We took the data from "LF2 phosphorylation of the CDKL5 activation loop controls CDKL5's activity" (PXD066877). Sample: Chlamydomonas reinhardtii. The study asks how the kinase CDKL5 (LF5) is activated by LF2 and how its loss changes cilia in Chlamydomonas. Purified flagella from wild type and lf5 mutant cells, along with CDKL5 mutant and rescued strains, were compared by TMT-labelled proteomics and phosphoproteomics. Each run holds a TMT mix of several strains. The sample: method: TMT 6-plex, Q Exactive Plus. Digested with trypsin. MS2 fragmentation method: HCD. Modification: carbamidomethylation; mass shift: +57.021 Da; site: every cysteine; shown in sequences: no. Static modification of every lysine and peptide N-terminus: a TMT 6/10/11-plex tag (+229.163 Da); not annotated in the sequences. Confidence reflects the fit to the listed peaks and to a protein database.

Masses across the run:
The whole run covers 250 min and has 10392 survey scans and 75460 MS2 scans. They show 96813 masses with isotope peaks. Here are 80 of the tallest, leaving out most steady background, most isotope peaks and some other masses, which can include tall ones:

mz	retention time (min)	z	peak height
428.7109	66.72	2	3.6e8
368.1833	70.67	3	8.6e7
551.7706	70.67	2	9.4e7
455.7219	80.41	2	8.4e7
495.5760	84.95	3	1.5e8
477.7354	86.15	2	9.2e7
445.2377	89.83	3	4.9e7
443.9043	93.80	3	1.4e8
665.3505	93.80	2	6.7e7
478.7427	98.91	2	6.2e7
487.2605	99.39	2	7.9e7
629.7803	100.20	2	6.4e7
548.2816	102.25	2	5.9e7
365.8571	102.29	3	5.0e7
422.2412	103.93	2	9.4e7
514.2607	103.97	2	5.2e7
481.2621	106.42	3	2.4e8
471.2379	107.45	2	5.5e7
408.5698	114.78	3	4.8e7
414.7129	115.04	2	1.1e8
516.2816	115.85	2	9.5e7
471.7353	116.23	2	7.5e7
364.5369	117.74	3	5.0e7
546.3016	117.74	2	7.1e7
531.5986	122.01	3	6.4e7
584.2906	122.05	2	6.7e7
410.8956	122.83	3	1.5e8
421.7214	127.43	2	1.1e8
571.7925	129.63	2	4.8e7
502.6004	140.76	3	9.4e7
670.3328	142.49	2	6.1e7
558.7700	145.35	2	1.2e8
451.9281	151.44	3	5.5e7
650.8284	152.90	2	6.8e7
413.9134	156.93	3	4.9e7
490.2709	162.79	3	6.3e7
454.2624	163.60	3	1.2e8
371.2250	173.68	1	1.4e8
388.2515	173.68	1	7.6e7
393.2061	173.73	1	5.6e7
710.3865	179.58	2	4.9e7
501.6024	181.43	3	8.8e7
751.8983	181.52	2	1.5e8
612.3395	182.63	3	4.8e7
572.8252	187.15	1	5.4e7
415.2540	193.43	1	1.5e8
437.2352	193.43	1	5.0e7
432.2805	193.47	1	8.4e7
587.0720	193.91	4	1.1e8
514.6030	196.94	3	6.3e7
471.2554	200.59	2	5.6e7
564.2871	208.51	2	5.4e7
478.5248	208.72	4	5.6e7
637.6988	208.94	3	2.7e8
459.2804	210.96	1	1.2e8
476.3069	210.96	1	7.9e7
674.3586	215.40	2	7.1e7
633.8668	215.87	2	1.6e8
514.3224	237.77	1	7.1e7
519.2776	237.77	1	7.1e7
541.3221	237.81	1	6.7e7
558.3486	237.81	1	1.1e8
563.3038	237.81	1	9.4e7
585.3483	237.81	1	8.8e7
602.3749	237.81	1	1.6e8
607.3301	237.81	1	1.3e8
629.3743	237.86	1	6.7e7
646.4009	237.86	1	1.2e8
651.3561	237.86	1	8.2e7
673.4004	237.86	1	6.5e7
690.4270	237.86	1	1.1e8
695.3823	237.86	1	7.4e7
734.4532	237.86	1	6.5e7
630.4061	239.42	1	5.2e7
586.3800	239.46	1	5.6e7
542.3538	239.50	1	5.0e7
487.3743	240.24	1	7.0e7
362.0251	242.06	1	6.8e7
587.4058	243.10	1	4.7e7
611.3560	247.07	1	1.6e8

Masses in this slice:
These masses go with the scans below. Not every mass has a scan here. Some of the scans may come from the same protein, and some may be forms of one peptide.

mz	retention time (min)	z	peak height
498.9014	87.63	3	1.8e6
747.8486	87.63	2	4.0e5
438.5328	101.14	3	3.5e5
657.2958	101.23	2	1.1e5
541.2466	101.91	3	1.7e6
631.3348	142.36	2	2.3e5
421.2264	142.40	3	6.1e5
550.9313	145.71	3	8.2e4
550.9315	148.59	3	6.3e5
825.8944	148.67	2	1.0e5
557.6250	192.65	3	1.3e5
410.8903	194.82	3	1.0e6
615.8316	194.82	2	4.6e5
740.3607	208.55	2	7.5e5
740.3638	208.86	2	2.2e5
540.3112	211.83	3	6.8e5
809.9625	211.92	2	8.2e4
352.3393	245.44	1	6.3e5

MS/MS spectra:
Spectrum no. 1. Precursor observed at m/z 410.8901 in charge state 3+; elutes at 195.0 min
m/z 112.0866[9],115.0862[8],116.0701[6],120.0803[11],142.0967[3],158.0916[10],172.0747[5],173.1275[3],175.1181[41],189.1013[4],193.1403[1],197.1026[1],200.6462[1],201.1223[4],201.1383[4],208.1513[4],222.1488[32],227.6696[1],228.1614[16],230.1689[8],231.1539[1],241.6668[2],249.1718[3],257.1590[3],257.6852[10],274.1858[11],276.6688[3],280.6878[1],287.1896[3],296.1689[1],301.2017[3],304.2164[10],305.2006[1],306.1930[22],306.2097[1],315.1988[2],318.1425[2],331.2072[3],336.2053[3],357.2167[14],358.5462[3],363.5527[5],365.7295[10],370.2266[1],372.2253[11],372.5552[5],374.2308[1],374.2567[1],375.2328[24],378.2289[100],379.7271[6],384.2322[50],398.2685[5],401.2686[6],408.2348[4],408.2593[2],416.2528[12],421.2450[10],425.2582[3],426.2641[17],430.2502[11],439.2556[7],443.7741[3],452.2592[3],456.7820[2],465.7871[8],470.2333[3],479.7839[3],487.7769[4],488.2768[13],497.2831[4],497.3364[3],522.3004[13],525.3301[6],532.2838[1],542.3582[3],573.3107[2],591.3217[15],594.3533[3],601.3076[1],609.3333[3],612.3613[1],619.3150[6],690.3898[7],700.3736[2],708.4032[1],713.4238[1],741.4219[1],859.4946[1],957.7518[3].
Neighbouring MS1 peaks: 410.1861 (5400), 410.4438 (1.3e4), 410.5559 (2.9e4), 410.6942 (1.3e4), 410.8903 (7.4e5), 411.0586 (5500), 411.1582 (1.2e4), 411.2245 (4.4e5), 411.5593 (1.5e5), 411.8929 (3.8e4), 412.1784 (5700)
What each peak is: 175.1181 y1 +R; 274.1858 y2 +V; 375.2328 y3 +T; 522.3004 y4 +F; 287.1896 b1 +G; 222.1488 b2++ +R; 542.3582 b3 +V; 158.0916 y1-NH3; 257.1590 y2-NH3; 591.3217 y5-H3PO4; 690.3898 y6-H3PO4; 426.2641 b2-NH3; 525.3301 b3-NH3; 306.1930 b4-H3PO4++; 379.7271 b5-H3PO4++; 859.4946 b6-H3PO4; 430.2502 b6-H3PO4++; 470.2333 b6-H2O++; 479.7839 b7-H3PO4++; 378.2289 p-H3PO4+++; 173.1275 int TV-CO; 201.1223 int TV; 112.0866 immonium R-NH3; 120.0803 immonium F; 230.1689 cleaved tag
Likeliest peptide: GRVS[Phospho]FTVR (90%)
From: Uncharacterized protein (CHLRE_04g222550v5, A0A2K3DUC2)

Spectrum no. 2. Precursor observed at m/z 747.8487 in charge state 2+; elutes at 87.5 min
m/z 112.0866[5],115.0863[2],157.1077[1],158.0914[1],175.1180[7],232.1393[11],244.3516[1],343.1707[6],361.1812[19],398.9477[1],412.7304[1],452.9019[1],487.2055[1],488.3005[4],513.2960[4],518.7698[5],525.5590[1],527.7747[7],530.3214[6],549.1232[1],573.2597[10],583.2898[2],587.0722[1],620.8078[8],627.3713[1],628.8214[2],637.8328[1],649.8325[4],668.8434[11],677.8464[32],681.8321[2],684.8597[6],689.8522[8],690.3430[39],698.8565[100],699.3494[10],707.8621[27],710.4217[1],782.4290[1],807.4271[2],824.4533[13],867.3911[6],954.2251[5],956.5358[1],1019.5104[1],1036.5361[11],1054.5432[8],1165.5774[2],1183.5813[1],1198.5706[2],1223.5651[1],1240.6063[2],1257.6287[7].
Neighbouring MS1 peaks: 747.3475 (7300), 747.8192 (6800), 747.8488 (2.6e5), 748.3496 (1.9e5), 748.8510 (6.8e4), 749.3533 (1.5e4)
What each peak is: 175.1180 y1 +R; 232.1393 y2 +G; 361.1812 y3 +E; 573.2597 y5 +PD; 530.3214 b3 +GSR; 627.3713 b4 +P; 157.1077 y1-H2O; 158.0914 y1-NH3; 343.1707 y3-H2O; 867.3911 y8-H3PO4; 513.2960 b3-NH3; 824.4533 b6-H3PO4; 412.7304 b6-H3PO4++; 1036.5361 b8-H3PO4; 518.7698 b8-H3PO4++; 1165.5774 b9-H3PO4; 583.2898 b9-H3PO4++; 698.8565 p-H3PO4++; 112.0866 immonium R-NH3
Likeliest peptide: GSRPQS[Phospho]PDEGR (99%)
From: non-specific serine/threonine protein kinase (CHLRE_13g567550v5, A0A2K3CZH9)

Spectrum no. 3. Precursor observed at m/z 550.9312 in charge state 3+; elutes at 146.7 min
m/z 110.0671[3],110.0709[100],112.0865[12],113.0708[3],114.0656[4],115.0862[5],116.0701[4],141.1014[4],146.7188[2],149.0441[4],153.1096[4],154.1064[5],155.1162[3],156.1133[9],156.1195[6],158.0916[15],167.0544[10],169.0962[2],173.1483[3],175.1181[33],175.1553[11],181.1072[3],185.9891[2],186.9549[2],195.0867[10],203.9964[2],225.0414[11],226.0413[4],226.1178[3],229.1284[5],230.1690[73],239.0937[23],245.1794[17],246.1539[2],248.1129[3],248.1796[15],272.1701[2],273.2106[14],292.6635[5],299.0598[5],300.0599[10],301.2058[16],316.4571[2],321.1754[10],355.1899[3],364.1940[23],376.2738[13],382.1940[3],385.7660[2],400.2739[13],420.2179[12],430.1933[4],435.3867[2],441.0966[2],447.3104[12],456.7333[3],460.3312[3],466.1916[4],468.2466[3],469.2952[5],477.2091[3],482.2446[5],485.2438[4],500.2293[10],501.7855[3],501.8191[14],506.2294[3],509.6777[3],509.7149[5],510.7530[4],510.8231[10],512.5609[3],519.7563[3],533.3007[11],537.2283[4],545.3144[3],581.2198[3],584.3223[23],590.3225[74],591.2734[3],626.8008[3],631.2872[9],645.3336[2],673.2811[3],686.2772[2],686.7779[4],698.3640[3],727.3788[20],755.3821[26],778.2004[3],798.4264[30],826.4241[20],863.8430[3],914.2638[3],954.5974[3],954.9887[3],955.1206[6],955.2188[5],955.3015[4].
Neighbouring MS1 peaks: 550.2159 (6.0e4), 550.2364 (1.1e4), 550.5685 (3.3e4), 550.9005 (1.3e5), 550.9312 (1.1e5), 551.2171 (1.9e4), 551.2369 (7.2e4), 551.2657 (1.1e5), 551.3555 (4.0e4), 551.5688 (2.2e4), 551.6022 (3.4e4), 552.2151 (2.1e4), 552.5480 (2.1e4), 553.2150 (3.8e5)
What each peak is: 175.1181 y1 +R; 246.1539 y2 +A; 420.2179 y4 +SS; 533.3007 y5 +L; 590.3225 y6 +G; 727.3788 y7 +H; 364.1940 y7++; 456.7333 y10++ +GGA; 485.2438 y11++ +G; 301.2058 b1 +A; 400.2739 b2 +V; 158.0916 y1-NH3; 229.1284 y2-NH3; 355.1899 y7-H2O++; 626.8008 y14-H3PO4++; 469.2952 b3-H3PO4; 584.3223 b4-H3PO4; 698.3640 b6-H3PO4; 755.3821 b7-H3PO4; 826.4241 b8-H3PO4; 482.2446 b9-H3PO4++; 510.7530 b10-H3PO4++; 273.2106 a1; 195.0867 int HG; 110.0709 immonium H; 112.0865 immonium R-NH3; 230.1690 cleaved tag
Likeliest peptide: AVS[Phospho]DGGGAHGLSSAR (99%)
From: Uncharacterized protein (CHLRE_04g222550v5, A0A2K3DUC2)

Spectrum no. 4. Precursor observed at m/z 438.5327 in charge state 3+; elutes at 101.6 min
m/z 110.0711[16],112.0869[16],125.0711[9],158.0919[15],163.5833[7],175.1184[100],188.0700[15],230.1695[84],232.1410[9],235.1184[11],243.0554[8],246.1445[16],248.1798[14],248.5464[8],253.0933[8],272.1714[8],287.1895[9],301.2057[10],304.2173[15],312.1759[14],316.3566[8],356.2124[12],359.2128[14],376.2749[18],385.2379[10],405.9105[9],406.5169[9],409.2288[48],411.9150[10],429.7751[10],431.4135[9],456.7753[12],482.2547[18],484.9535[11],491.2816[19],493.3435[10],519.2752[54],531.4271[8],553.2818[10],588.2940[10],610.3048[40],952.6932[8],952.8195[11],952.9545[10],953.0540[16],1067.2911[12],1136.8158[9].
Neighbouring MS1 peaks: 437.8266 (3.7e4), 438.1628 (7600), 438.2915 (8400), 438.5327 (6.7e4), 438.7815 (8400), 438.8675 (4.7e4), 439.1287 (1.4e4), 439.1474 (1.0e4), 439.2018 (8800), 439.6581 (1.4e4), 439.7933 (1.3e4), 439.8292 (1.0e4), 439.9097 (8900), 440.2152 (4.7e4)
What each peak is: 175.1184 y1 +R; 312.1759 y2 +H; 409.2288 y3 +P; 553.2818 y5 +GS; 610.3048 y6 +G; 287.1895 b1 +G; 158.0919 y1-NH3; 356.2124 b2-H3PO4; 519.2752 b3-H3PO4; 110.0711 immonium H; 112.0869 immonium R-NH3; 230.1695 cleaved tag
Likeliest peptide: GS[Phospho]YSGGSPHR (95%)
From: Uncharacterized protein (CHLRE_04g222550v5, A0A2K3DUC2)

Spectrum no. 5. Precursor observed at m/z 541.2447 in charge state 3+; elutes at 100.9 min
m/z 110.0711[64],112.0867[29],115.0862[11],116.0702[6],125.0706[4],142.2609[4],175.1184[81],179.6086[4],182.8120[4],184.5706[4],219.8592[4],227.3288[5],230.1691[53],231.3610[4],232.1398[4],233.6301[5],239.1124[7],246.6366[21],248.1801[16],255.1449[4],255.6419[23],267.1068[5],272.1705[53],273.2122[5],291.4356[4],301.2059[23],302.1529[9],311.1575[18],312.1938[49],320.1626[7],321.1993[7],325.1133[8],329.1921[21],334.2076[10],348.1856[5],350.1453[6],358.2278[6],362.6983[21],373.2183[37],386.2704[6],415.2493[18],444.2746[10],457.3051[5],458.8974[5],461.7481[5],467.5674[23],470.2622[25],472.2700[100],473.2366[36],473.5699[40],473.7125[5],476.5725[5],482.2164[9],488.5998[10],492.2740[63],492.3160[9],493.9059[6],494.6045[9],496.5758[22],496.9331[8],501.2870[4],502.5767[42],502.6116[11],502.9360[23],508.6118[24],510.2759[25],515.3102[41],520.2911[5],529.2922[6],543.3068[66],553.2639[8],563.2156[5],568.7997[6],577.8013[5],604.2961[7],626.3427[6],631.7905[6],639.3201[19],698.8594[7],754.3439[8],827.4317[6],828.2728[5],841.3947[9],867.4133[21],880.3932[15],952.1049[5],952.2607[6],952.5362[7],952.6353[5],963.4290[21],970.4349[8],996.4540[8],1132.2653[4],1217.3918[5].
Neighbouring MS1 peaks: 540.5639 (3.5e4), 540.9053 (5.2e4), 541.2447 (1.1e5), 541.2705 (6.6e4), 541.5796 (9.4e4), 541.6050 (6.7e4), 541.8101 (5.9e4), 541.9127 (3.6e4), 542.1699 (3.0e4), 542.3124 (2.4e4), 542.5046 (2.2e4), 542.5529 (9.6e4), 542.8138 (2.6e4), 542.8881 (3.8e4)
What each peak is: 175.1184 y1 +R; 272.1705 y2 +P; 373.2183 y3 +T; 510.2759 y4 +H; 255.6419 y4++; 639.3201 y5 +E; 320.1626 y5++; 754.3439 y6 +D; 301.2059 b1 +A; 358.2278 b2 +G; 415.2493 b3 +G; 472.2700 b4 +G; 543.3068 b5 +A; 255.1449 y2-NH3; 246.6366 y4-H2O++; 311.1575 y5-H2O++; 880.3932 y8-H3PO4; 626.3427 b6-H2O; 273.2122 a1; 444.2746 a4; 515.3102 a5; 239.1124 int HT; 267.1068 int EH; 110.0711 immonium H; 112.0867 immonium R-NH3; 230.1691 cleaved tag
Likeliest peptide: AGGGATS[Phospho]GDEHTPR (90%); or AGGGAT[Phospho]SGDEHTPR (5%)
From: Uncharacterized protein (CHLRE_04g222550v5, A0A2K3DUC2)

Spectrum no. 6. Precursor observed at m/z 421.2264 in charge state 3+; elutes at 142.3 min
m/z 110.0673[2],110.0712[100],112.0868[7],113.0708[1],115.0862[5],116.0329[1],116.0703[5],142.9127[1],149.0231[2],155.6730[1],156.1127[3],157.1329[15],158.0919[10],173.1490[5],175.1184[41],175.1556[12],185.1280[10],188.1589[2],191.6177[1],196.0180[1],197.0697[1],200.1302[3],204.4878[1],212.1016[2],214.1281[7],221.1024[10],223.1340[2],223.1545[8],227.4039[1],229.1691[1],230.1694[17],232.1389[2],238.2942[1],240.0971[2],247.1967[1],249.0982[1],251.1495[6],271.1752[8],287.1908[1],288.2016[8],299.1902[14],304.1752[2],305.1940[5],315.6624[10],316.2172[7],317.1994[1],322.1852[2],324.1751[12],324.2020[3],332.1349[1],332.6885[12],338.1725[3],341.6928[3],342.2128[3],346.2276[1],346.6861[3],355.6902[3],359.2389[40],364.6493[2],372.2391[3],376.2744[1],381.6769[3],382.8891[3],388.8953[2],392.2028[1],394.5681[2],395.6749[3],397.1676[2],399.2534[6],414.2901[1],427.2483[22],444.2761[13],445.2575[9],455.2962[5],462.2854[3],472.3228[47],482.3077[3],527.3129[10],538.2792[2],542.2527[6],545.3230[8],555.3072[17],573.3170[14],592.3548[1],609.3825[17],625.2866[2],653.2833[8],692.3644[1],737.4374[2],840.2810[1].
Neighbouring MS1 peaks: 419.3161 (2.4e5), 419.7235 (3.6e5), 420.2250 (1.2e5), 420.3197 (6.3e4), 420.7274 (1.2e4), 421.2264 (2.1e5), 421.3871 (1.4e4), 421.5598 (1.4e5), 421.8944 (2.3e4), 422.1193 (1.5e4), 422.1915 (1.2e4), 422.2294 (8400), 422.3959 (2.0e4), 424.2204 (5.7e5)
What each peak is: 175.1184 y1 +R; 288.2016 y2 +I; 359.2389 y3 +A; 472.3228 y4 +L; 609.3825 y5 +H; 305.1940 y5++; 737.4374 y6 +Q; 397.1676 b1 +S[Phospho]; 653.2833 b3 +QQ; 395.6749 b4++ +H; 158.0919 y1-NH3; 271.1752 y2-NH3; 342.2128 y3-NH3; 455.2962 y4-NH3; 592.3548 y5-NH3; 427.2483 b2-H3PO4; 555.3072 b3-H3PO4; 692.3644 b4-H3PO4; 346.6861 b4-H3PO4++; 625.2866 a3; 157.1329 int LA-CO; 185.1280 int LA; 223.1545 int HL-CO; 251.1495 int HL; 322.1852 int HLA; 110.0712 immonium H; 112.0868 immonium R-NH3; 230.1694 cleaved tag
Likeliest peptide: S[Phospho]QQHLAIR (99%)
From: Uncharacterized protein (CHLRE_04g222550v5, A0A2K3DUC2)

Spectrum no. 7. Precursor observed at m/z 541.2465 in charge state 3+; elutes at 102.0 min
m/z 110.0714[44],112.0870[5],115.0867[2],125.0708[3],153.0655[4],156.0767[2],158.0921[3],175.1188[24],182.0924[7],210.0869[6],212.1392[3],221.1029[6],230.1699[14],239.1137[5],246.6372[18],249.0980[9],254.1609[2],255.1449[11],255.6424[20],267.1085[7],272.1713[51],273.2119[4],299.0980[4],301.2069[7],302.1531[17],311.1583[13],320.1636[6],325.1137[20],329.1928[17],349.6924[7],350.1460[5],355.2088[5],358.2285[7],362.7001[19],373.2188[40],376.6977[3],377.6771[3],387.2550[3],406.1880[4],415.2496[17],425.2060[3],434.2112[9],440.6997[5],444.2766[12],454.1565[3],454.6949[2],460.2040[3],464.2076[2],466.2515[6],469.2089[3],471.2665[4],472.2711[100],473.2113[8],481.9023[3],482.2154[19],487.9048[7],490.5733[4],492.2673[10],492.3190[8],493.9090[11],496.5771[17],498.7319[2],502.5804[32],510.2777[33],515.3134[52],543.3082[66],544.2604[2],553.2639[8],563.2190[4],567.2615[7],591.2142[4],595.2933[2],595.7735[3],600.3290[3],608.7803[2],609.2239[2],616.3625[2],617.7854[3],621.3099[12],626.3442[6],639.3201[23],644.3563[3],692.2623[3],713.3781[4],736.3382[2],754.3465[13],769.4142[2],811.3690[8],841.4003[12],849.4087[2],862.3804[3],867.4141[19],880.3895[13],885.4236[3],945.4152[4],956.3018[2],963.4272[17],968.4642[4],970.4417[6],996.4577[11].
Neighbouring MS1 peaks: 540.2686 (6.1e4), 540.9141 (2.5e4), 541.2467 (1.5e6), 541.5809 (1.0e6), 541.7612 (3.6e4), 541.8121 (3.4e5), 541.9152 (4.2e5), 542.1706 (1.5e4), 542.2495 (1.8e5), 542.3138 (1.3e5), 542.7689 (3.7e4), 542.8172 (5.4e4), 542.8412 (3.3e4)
Same precursor as scan 5. The peaks in common include scan 5's y1, y2, y3, y4, y4++, y5, y5++ and y6.
What each peak is: 175.1188 y1 +R; 272.1713 y2 +P; 373.2188 y3 +T; 510.2777 y4 +H; 255.6424 y4++; 639.3201 y5 +E; 320.1636 y5++; 754.3465 y6 +D; 377.6771 y6++; 406.1880 y7++ +G; 301.2069 b1 +A; 358.2285 b2 +G; 415.2496 b3 +G; 472.2711 b4 +G; 543.3082 b5 +A; 644.3563 b6 +T; 158.0921 y1-NH3; 254.1609 y2-H2O; 255.1449 y2-NH3; 355.2088 y3-H2O; 492.2673 y4-H2O; 246.6372 y4-H2O++; 621.3099 y5-H2O; 311.1583 y5-H2O++; 736.3382 y6-H2O; 880.3895 y8-H3PO4; 440.6997 y8-H3PO4++; 626.3442 b6-H2O; 713.3781 b7-H3PO4; 885.4236 b9-H3PO4; 273.2119 a1; 387.2550 a3; 444.2766 a4; 515.3134 a5; 616.3625 a6; 221.1029 int HT-H2O; 239.1137 int HT; 249.0980 int EH-H2O; 267.1085 int EH; 110.0714 immonium H; 112.0870 immonium R-NH3; 230.1699 cleaved tag
Likeliest peptide: AGGGATS[Phospho]GDEHTPR (99%)
From: Uncharacterized protein (CHLRE_04g222550v5, A0A2K3DUC2)

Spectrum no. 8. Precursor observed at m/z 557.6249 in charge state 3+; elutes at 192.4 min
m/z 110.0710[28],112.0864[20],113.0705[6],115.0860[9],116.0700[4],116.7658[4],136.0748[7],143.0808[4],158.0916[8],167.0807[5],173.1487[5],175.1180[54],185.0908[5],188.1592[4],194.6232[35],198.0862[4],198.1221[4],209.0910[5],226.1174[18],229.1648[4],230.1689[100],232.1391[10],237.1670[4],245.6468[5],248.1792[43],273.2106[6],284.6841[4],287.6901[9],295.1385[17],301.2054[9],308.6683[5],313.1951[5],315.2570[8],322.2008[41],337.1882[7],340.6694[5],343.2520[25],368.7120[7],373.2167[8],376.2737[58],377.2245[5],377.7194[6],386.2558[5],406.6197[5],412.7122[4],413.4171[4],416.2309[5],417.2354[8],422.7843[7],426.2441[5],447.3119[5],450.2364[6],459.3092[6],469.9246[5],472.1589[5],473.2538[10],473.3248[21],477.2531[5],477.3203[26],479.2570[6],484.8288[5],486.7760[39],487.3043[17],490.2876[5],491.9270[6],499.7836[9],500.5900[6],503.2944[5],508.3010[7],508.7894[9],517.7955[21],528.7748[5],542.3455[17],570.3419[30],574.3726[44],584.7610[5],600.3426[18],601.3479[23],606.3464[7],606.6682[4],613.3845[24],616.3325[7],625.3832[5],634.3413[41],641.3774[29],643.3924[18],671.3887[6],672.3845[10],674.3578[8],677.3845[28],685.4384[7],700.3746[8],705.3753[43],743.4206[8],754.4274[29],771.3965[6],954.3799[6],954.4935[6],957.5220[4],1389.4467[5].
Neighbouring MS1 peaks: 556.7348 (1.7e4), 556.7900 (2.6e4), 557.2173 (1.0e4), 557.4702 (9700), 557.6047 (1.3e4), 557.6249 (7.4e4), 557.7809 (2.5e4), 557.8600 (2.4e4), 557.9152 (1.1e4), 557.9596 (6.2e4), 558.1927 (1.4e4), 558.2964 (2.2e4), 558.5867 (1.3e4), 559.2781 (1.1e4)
What each peak is: 376.2737 y1 +K; 477.3203 y2 +T; 574.3726 y3 +P; 287.6901 y3++; 343.2520 b1 +L; 490.2876 b2 +M[Oxidation]; 634.3413 b4 +GS; 705.3753 b5 +A; 459.3092 y2-H2O; 643.3924 y4-H3PO4; 322.2008 y4-H3PO4++; 570.3419 b4-CH4SO; 616.3325 b4-H2O; 641.3774 b5-CH4SO; 315.2570 a1; 606.3464 a4; 677.3845 a5; 230.1689 cleaved tag
Likeliest peptide: LM[Oxidation]GSAPQS[Phospho]PTK (99%)
From: Uncharacterized protein (CHLRE_04g222550v5, A0A2K3DUC2)

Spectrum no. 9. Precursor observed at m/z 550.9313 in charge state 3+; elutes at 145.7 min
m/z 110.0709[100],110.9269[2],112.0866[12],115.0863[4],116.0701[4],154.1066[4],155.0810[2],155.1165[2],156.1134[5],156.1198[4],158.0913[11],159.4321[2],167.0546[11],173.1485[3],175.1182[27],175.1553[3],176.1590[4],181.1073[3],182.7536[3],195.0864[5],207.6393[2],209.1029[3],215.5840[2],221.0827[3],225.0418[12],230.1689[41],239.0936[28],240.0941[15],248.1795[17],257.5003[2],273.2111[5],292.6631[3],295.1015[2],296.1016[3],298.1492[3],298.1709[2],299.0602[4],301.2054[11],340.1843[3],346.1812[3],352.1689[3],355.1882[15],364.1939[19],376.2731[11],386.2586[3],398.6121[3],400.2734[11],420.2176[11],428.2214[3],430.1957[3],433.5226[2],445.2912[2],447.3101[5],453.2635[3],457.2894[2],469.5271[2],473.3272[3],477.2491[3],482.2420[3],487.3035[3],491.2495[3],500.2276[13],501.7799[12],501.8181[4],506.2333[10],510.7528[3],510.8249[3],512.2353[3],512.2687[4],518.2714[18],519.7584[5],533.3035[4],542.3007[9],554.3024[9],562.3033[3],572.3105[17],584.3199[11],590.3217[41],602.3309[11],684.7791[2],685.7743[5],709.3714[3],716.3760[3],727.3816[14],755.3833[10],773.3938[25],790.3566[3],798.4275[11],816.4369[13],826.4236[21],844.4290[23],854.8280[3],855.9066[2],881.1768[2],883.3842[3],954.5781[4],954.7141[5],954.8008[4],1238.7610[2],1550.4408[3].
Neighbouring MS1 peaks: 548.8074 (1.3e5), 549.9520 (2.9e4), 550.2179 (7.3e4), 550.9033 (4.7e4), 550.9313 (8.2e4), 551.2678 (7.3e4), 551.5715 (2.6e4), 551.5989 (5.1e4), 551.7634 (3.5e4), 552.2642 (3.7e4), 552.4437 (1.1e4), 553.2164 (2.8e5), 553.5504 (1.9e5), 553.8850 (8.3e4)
Same precursor as scan 3. The peaks in common include scan 3's b1, b2, y1, y4, y5, y6, y7 and y7++.
What each peak is: 175.1182 y1 +R; 420.2176 y4 +SSA; 533.3035 y5 +L; 590.3217 y6 +G; 727.3816 y7 +H; 364.1939 y7++; 428.2214 y9++ +GA; 301.2054 b1 +A; 400.2734 b2 +V; 158.0913 y1-NH3; 572.3105 y6-H2O; 709.3714 y7-H2O; 355.1882 y7-H2O++; 584.3199 b4-H3PO4; 755.3833 b7-H3PO4; 826.4236 b8-H3PO4; 482.2420 b9-H3PO4++; 510.7528 b10-H3PO4++; 273.2111 a1; 518.2714 p-H3PO4+++; 181.1073 int AH-CO; 195.0864 int HG; 209.1029 int AH; 110.0709 immonium H; 112.0866 immonium R-NH3; 230.1689 cleaved tag
Likeliest peptide: AVS[Phospho]DGGGAHGLSSAR (99%)
From: Uncharacterized protein (CHLRE_04g222550v5, A0A2K3DUC2)

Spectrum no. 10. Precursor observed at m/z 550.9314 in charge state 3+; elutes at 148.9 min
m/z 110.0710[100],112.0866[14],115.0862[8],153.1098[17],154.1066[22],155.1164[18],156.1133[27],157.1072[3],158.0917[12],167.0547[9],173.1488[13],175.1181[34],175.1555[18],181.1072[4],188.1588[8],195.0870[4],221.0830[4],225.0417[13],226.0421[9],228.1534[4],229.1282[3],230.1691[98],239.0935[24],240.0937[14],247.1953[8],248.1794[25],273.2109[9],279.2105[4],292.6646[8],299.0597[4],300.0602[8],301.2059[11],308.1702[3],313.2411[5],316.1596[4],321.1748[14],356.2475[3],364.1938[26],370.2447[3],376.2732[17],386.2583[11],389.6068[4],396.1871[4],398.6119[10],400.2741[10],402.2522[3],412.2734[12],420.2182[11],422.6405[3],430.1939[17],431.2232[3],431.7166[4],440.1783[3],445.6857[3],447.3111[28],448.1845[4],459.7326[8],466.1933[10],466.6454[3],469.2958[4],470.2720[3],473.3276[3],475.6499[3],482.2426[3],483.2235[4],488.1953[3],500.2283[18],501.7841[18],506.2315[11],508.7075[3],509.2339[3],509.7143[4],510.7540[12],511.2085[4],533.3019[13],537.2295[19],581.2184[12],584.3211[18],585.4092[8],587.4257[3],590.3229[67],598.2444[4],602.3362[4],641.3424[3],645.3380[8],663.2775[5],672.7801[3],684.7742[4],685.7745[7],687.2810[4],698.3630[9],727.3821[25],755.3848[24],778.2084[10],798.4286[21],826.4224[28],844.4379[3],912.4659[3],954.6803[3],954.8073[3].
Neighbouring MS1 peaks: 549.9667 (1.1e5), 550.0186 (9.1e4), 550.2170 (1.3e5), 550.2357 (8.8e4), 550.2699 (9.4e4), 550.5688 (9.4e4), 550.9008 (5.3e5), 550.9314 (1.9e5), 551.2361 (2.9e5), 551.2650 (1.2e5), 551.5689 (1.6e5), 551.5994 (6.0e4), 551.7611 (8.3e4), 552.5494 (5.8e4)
The same precursor as scan 9, but 3 min later. Shared peaks include scan 9's b1, b2, y1, y4, y5, y6, y7 and y7++.
What each peak is: 175.1181 y1 +R; 420.2182 y4 +SSA; 533.3019 y5 +L; 590.3229 y6 +G; 727.3821 y7 +H; 364.1938 y7++; 912.4659 y10 +GGA; 301.2059 b1 +A; 400.2741 b2 +V; 157.1072 y1-H2O; 158.0917 y1-NH3; 229.1282 y2-NH3; 316.1596 y3-NH3; 469.2958 b3-H3PO4; 584.3211 b4-H3PO4; 641.3424 b5-H3PO4; 698.3630 b6-H3PO4; 755.3848 b7-H3PO4; 826.4224 b8-H3PO4; 482.2426 b9-H3PO4++; 510.7540 b10-H3PO4++; 273.2109 a1; 308.1702 int HGL; 110.0710 immonium H; 112.0866 immonium R-NH3; 230.1691 cleaved tag
Likeliest peptide: AVS[Phospho]DGGGAHGLSSAR (99%)
From: Uncharacterized protein (CHLRE_04g222550v5, A0A2K3DUC2)

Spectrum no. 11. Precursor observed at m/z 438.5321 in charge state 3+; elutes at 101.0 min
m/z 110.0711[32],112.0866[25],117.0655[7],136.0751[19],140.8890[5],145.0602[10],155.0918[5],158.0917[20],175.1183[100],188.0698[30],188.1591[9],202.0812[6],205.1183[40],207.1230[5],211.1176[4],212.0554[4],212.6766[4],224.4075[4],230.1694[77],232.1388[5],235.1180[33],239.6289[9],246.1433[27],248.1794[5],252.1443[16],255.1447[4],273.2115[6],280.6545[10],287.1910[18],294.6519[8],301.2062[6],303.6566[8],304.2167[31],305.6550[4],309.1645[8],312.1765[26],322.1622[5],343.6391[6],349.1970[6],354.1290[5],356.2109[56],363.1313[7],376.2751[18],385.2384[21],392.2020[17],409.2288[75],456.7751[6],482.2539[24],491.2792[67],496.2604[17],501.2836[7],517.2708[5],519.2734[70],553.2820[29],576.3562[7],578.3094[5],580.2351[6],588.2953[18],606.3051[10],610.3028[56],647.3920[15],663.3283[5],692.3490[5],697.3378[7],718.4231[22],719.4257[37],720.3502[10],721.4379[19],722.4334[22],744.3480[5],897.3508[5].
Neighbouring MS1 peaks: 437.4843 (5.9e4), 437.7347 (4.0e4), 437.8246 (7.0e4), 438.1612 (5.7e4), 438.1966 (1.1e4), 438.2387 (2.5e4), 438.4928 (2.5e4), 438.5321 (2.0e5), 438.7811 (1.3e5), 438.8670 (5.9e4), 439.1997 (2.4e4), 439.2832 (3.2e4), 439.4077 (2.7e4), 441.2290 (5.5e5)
The same precursor as scan 4. Shared peaks include that scan's b1, y1, y2, y3, y5 and y6.
What each peak is: 175.1183 y1 +R; 312.1765 y2 +H; 409.2288 y3 +P; 205.1183 y3++; 496.2604 y4 +S; 553.2820 y5 +G; 610.3028 y6 +G; 305.6550 y6++; 697.3378 y7 +S; 287.1910 b1 +G; 158.0917 y1-NH3; 392.2020 y3-NH3; 239.6289 y4-H2O++; 356.2109 b2-H3PO4; 519.2734 b3-H3PO4; 606.3051 b4-H3PO4; 663.3283 b5-H3PO4; 720.3502 b6-H3PO4; 117.0655 int SG-CO; 145.0602 int SG; 202.0812 int SGG; 207.1230 int PH-CO; 235.1180 int PH; 110.0711 immonium H; 112.0866 immonium R-NH3; 136.0751 immonium Y; 230.1694 cleaved tag
Likeliest peptide: GS[Phospho]YSGGSPHR (99%)
From: Uncharacterized protein (CHLRE_04g222550v5, A0A2K3DUC2)

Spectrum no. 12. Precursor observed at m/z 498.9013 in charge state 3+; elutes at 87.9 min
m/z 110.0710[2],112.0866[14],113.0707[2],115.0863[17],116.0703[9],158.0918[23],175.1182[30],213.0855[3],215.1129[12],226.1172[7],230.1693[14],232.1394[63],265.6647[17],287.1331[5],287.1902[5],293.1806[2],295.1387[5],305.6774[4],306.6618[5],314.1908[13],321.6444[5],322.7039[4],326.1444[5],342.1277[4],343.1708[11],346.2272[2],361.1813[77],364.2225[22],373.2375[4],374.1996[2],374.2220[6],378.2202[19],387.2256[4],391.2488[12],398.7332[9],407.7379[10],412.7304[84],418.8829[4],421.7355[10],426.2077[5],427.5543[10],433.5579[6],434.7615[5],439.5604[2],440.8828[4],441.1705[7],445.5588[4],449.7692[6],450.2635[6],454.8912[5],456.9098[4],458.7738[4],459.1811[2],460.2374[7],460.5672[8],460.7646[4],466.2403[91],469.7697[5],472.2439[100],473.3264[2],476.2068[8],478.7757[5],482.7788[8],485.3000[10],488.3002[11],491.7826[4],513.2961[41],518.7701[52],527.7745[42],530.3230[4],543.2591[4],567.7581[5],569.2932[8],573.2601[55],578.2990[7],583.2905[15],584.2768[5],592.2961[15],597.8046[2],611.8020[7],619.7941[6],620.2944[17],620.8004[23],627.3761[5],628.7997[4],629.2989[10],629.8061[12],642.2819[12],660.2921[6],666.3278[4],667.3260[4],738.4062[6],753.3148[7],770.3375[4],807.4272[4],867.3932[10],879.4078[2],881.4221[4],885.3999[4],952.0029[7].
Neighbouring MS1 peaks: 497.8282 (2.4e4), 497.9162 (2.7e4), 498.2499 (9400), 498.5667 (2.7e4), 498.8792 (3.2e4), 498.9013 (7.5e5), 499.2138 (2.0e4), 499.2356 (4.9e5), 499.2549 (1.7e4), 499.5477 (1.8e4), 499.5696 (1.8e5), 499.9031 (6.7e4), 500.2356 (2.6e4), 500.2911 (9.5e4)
The same neutral mass as scan 2, at another charge and at about the same time. Shared peaks include that scan's b3, b4, y1, y2, y3 and y5.
What each peak is: 175.1182 y1 +R; 232.1394 y2 +G; 361.1813 y3 +E; 476.2068 y4 +D; 573.2601 y5 +P; 287.1331 y5++; 287.1902 b1 +G; 374.2220 b2 +S; 530.3230 b3 +R; 265.6647 b3++; 627.3761 b4 +P; 314.1908 b4++; 378.2202 b5++ +Q; 567.7581 b8++ +S[Phospho]PD; 158.0918 y1-NH3; 215.1129 y2-NH3; 343.1708 y3-H2O; 459.1811 y4-NH3; 642.2819 y6-H3PO4; 321.6444 y6-H3PO4++; 770.3375 y7-H3PO4; 867.3932 y8-H3PO4; 513.2961 b3-NH3; 305.6774 b4-NH3++; 738.4062 b5-NH3; 412.7304 b6-H3PO4++; 518.7701 b8-H3PO4++; 583.2905 b9-H3PO4++; 611.8020 b10-H3PO4++; 346.2272 a2; 466.2403 p-H3PO4+++; 213.0855 int PD; 226.1172 int PQ; 342.1277 int PDE; 112.0866 immonium R-NH3; 230.1693 cleaved tag
Likeliest peptide: GSRPQS[Phospho]PDEGR (99%)
From: non-specific serine/threonine protein kinase (CHLRE_13g567550v5, A0A2K3CZH9)

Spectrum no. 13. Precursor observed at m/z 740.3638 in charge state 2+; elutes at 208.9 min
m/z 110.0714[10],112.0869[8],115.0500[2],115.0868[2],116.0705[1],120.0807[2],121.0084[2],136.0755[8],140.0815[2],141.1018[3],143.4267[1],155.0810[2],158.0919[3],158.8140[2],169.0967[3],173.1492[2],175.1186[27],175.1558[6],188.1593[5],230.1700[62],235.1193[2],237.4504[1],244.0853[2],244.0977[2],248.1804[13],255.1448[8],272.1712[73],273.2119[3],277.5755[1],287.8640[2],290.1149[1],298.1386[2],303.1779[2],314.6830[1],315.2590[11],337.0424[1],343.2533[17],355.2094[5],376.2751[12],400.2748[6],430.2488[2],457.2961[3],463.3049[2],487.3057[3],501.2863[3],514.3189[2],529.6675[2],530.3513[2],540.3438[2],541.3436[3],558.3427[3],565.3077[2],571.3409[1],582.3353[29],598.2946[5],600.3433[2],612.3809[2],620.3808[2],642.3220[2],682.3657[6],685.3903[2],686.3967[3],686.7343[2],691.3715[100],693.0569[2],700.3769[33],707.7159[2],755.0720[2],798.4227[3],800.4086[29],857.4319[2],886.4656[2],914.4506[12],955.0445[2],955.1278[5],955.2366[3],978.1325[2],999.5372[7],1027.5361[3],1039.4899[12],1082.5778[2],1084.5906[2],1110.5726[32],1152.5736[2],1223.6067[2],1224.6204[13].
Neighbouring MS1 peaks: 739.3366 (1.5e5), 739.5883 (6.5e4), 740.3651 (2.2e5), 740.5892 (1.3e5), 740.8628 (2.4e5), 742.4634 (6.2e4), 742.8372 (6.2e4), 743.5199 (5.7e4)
What each peak is: 175.1186 y1 +R; 272.1712 y2 +P; 343.2533 b1 +L; 400.2748 b2 +G; 457.2961 b3 +G; 514.3189 b4 +G; 571.3409 b5 +G; 800.4086 b8 +GGD; 857.4319 b9 +G; 914.4506 b10 +G; 1027.5361 b11 +L; 158.0919 y1-NH3; 255.1448 y2-NH3; 355.2094 y3-H3PO4; 582.3353 y6-H3PO4; 1039.4899 y13-H3PO4; 1110.5726 b12-H3PO4; 315.2590 a1; 999.5372 a11; 691.3715 p-H3PO4++; 115.0500 int GG; 112.0869 immonium R-NH3; 230.1700 cleaved tag
Likeliest peptide: LGGGGGGDGGLT[Phospho]PR (99%)
From: Uncharacterized protein (CHLRE_04g222550v5, A0A2K3DUC2)

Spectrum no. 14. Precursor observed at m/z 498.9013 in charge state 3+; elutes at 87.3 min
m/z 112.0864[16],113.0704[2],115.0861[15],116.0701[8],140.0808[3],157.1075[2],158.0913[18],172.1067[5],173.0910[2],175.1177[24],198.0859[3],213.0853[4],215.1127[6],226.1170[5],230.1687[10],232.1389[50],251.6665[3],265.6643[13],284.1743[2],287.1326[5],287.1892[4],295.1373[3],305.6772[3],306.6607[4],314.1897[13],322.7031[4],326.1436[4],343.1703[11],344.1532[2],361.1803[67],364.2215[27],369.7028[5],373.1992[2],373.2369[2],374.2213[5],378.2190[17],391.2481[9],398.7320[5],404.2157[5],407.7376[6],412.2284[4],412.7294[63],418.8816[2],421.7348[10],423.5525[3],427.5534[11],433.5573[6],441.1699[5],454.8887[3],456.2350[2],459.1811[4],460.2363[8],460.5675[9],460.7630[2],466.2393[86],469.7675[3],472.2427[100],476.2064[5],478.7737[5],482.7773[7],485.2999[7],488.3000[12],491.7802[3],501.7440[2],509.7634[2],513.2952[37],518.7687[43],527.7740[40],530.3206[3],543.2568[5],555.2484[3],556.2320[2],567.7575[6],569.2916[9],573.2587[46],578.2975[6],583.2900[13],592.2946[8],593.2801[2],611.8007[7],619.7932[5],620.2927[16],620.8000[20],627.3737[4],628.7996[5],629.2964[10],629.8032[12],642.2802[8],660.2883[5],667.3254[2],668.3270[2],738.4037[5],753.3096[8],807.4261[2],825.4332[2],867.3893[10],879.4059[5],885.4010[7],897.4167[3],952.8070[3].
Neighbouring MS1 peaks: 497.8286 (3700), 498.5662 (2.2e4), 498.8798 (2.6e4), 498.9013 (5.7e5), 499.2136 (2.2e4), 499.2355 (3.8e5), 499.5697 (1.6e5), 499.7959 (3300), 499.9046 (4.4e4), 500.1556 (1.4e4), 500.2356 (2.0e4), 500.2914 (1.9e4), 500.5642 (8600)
The same precursor as scan 12. The peaks in common include that scan's b5++, b8++, y1, y2, y3, y4, y5 and y5++.
What each peak is: 175.1177 y1 +R; 232.1389 y2 +G; 361.1803 y3 +E; 476.2064 y4 +D; 573.2587 y5 +P; 287.1326 y5++; 287.1892 b1 +G; 374.2213 b2 +S; 530.3206 b3 +R; 265.6643 b3++; 627.3737 b4 +P; 314.1897 b4++; 378.2190 b5++ +Q; 567.7575 b8++ +S[Phospho]PD; 157.1075 y1-H2O; 158.0913 y1-NH3; 215.1127 y2-NH3; 343.1703 y3-H2O; 344.1532 y3-NH3; 459.1811 y4-NH3; 555.2484 y5-H2O; 556.2320 y5-NH3; 642.2802 y6-H3PO4; 867.3893 y8-H3PO4; 513.2952 b3-NH3; 305.6772 b4-NH3++; 738.4037 b5-NH3; 369.7028 b5-NH3++; 412.7294 b6-H3PO4++; 518.7687 b8-H3PO4++; 583.2900 b9-H3PO4++; 611.8007 b10-H3PO4++; 466.2393 p-H3PO4+++; 213.0853 int PD; 226.1170 int PQ; 112.0864 immonium R-NH3; 230.1687 cleaved tag
Likeliest peptide: GSRPQS[Phospho]PDEGR (99%)
From: non-specific serine/threonine protein kinase (CHLRE_13g567550v5, A0A2K3CZH9)

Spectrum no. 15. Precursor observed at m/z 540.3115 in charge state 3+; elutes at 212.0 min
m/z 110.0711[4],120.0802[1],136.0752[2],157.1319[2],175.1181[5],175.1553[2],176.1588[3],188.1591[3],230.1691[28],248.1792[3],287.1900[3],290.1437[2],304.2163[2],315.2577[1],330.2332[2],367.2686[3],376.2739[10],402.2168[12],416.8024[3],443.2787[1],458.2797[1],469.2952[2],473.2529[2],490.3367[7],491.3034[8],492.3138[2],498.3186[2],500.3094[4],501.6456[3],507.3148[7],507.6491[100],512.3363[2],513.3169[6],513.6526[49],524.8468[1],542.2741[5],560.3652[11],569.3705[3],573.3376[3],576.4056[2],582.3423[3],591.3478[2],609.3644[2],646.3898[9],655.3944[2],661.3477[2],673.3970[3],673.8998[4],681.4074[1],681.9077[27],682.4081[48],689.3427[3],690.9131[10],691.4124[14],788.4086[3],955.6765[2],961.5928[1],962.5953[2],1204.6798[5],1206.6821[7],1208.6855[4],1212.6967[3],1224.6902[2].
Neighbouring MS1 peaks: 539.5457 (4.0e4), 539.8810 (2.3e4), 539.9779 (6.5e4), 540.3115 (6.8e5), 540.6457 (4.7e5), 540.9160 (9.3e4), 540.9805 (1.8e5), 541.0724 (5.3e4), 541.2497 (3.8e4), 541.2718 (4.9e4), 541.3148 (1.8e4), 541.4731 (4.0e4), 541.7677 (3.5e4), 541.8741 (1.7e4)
What each peak is: 376.2739 y1 +K; 367.2686 y2++ +K; 416.8024 y3++ +V; 490.3367 y4++ +F; 287.1900 b1 +G; 402.2168 b2 +D; 473.2529 b3 +A; 524.8468 y5-H3PO4++; 560.3652 y6-H3PO4++; 542.2741 b4-H3PO4; 689.3427 b5-H3PO4; 788.4086 b6-H3PO4; 573.3376 b7-H3PO4++; 507.6491 p-H3PO4+++; 120.0802 immonium F; 230.1691 cleaved tag
Likeliest peptide: GDAS[Phospho]FVKK (99%)
From: Uncharacterized protein (CHLRE_04g222550v5, A0A2K3DUC2)

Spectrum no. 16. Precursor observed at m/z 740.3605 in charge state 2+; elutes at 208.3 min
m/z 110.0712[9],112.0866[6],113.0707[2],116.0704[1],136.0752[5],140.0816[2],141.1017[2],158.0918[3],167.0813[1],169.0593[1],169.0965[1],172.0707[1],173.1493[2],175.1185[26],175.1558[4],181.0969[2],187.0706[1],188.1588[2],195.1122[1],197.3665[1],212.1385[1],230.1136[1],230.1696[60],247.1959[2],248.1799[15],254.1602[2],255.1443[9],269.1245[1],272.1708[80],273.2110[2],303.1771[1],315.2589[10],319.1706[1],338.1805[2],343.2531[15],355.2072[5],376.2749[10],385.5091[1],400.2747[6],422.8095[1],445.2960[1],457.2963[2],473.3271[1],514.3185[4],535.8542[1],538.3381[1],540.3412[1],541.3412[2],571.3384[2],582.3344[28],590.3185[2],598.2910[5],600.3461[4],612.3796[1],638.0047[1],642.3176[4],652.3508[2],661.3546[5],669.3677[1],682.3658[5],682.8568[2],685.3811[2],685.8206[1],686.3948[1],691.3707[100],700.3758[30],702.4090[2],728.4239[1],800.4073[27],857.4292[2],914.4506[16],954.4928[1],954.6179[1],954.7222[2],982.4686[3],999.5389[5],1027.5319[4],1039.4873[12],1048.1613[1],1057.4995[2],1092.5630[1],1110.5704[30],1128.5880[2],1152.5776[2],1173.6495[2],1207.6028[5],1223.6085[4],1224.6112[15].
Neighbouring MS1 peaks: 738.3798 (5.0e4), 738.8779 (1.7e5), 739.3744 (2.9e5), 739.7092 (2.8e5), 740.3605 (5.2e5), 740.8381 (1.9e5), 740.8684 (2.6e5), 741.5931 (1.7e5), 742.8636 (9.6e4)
The same precursor as scan 13. The peaks in common include that scan's b4, b5, b8, b9, b10, b11, y1 and y2.
What each peak is: 175.1185 y1 +R; 272.1708 y2 +P; 343.2531 b1 +L; 400.2747 b2 +G; 457.2963 b3 +G; 514.3185 b4 +G; 571.3384 b5 +G; 685.3811 b7 +GG; 800.4073 b8 +D; 857.4292 b9 +G; 914.4506 b10 +G; 1027.5319 b11 +L; 158.0918 y1-NH3; 254.1602 y2-H2O; 255.1443 y2-NH3; 355.2072 y3-H3PO4; 582.3344 y6-H3PO4; 982.4686 y12-H3PO4; 1039.4873 y13-H3PO4; 1110.5704 b12-H3PO4; 315.2589 a1; 999.5389 a11; 691.3707 p-H3PO4++; 172.0707 int GGG; 112.0866 immonium R-NH3; 230.1696 cleaved tag
Likeliest peptide: LGGGGGGDGGLT[Phospho]PR (99%)
From: Uncharacterized protein (CHLRE_04g222550v5, A0A2K3DUC2)

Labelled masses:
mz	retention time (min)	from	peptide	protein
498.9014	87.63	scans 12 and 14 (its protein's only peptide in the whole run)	GSRPQS[Phospho]PDEGR	non-specific serine/threonine protein kinase (A0A2K3CZH9) (rests on one peptide)
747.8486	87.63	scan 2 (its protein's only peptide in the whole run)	GSRPQS[Phospho]PDEGR	non-specific serine/threonine protein kinase (A0A2K3CZH9) (rests on one peptide)
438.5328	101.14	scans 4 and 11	GS[Phospho]YSGGSPHR	Uncharacterized protein (A0A2K3DUC2)
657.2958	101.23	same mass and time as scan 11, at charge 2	GS[Phospho]YSGGSPHR	Uncharacterized protein (A0A2K3DUC2)
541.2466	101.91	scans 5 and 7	AGGGATS[Phospho]GDEHTPR	Uncharacterized protein (A0A2K3DUC2)
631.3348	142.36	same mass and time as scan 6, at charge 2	S[Phospho]QQHLAIR	Uncharacterized protein (A0A2K3DUC2)
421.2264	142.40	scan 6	S[Phospho]QQHLAIR	Uncharacterized protein (A0A2K3DUC2)
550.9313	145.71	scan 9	AVS[Phospho]DGGGAHGLSSAR	Uncharacterized protein (A0A2K3DUC2)
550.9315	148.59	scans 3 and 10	AVS[Phospho]DGGGAHGLSSAR	Uncharacterized protein (A0A2K3DUC2)
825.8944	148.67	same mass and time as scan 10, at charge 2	AVS[Phospho]DGGGAHGLSSAR	Uncharacterized protein (A0A2K3DUC2)
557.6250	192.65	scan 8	LM[Oxidation]GSAPQS[Phospho]PTK	Uncharacterized protein (A0A2K3DUC2)
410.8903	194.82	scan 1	GRVS[Phospho]FTVR	Uncharacterized protein (A0A2K3DUC2)
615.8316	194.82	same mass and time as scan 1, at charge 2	GRVS[Phospho]FTVR	Uncharacterized protein (A0A2K3DUC2)
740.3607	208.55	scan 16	LGGGGGGDGGLT[Phospho]PR	Uncharacterized protein (A0A2K3DUC2)
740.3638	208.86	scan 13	LGGGGGGDGGLT[Phospho]PR	Uncharacterized protein (A0A2K3DUC2)
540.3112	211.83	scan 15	GDAS[Phospho]FVKK	Uncharacterized protein (A0A2K3DUC2)
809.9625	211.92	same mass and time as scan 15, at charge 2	GDAS[Phospho]FVKK	Uncharacterized protein (A0A2K3DUC2)
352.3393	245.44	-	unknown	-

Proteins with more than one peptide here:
- Scans 1, 3, 4, 5, 6, 7, 8, 9, 10, 11, 13, 15 and 16: 8 peptides of Uncharacterized protein (CHLRE_04g222550v5, A0A2K3DUC2). These scans cover residues 140-150, 350-357, 973-1001, 1054-1061, 1134-1147, 1227-1234 and 1338-1347 of its 2246 residues.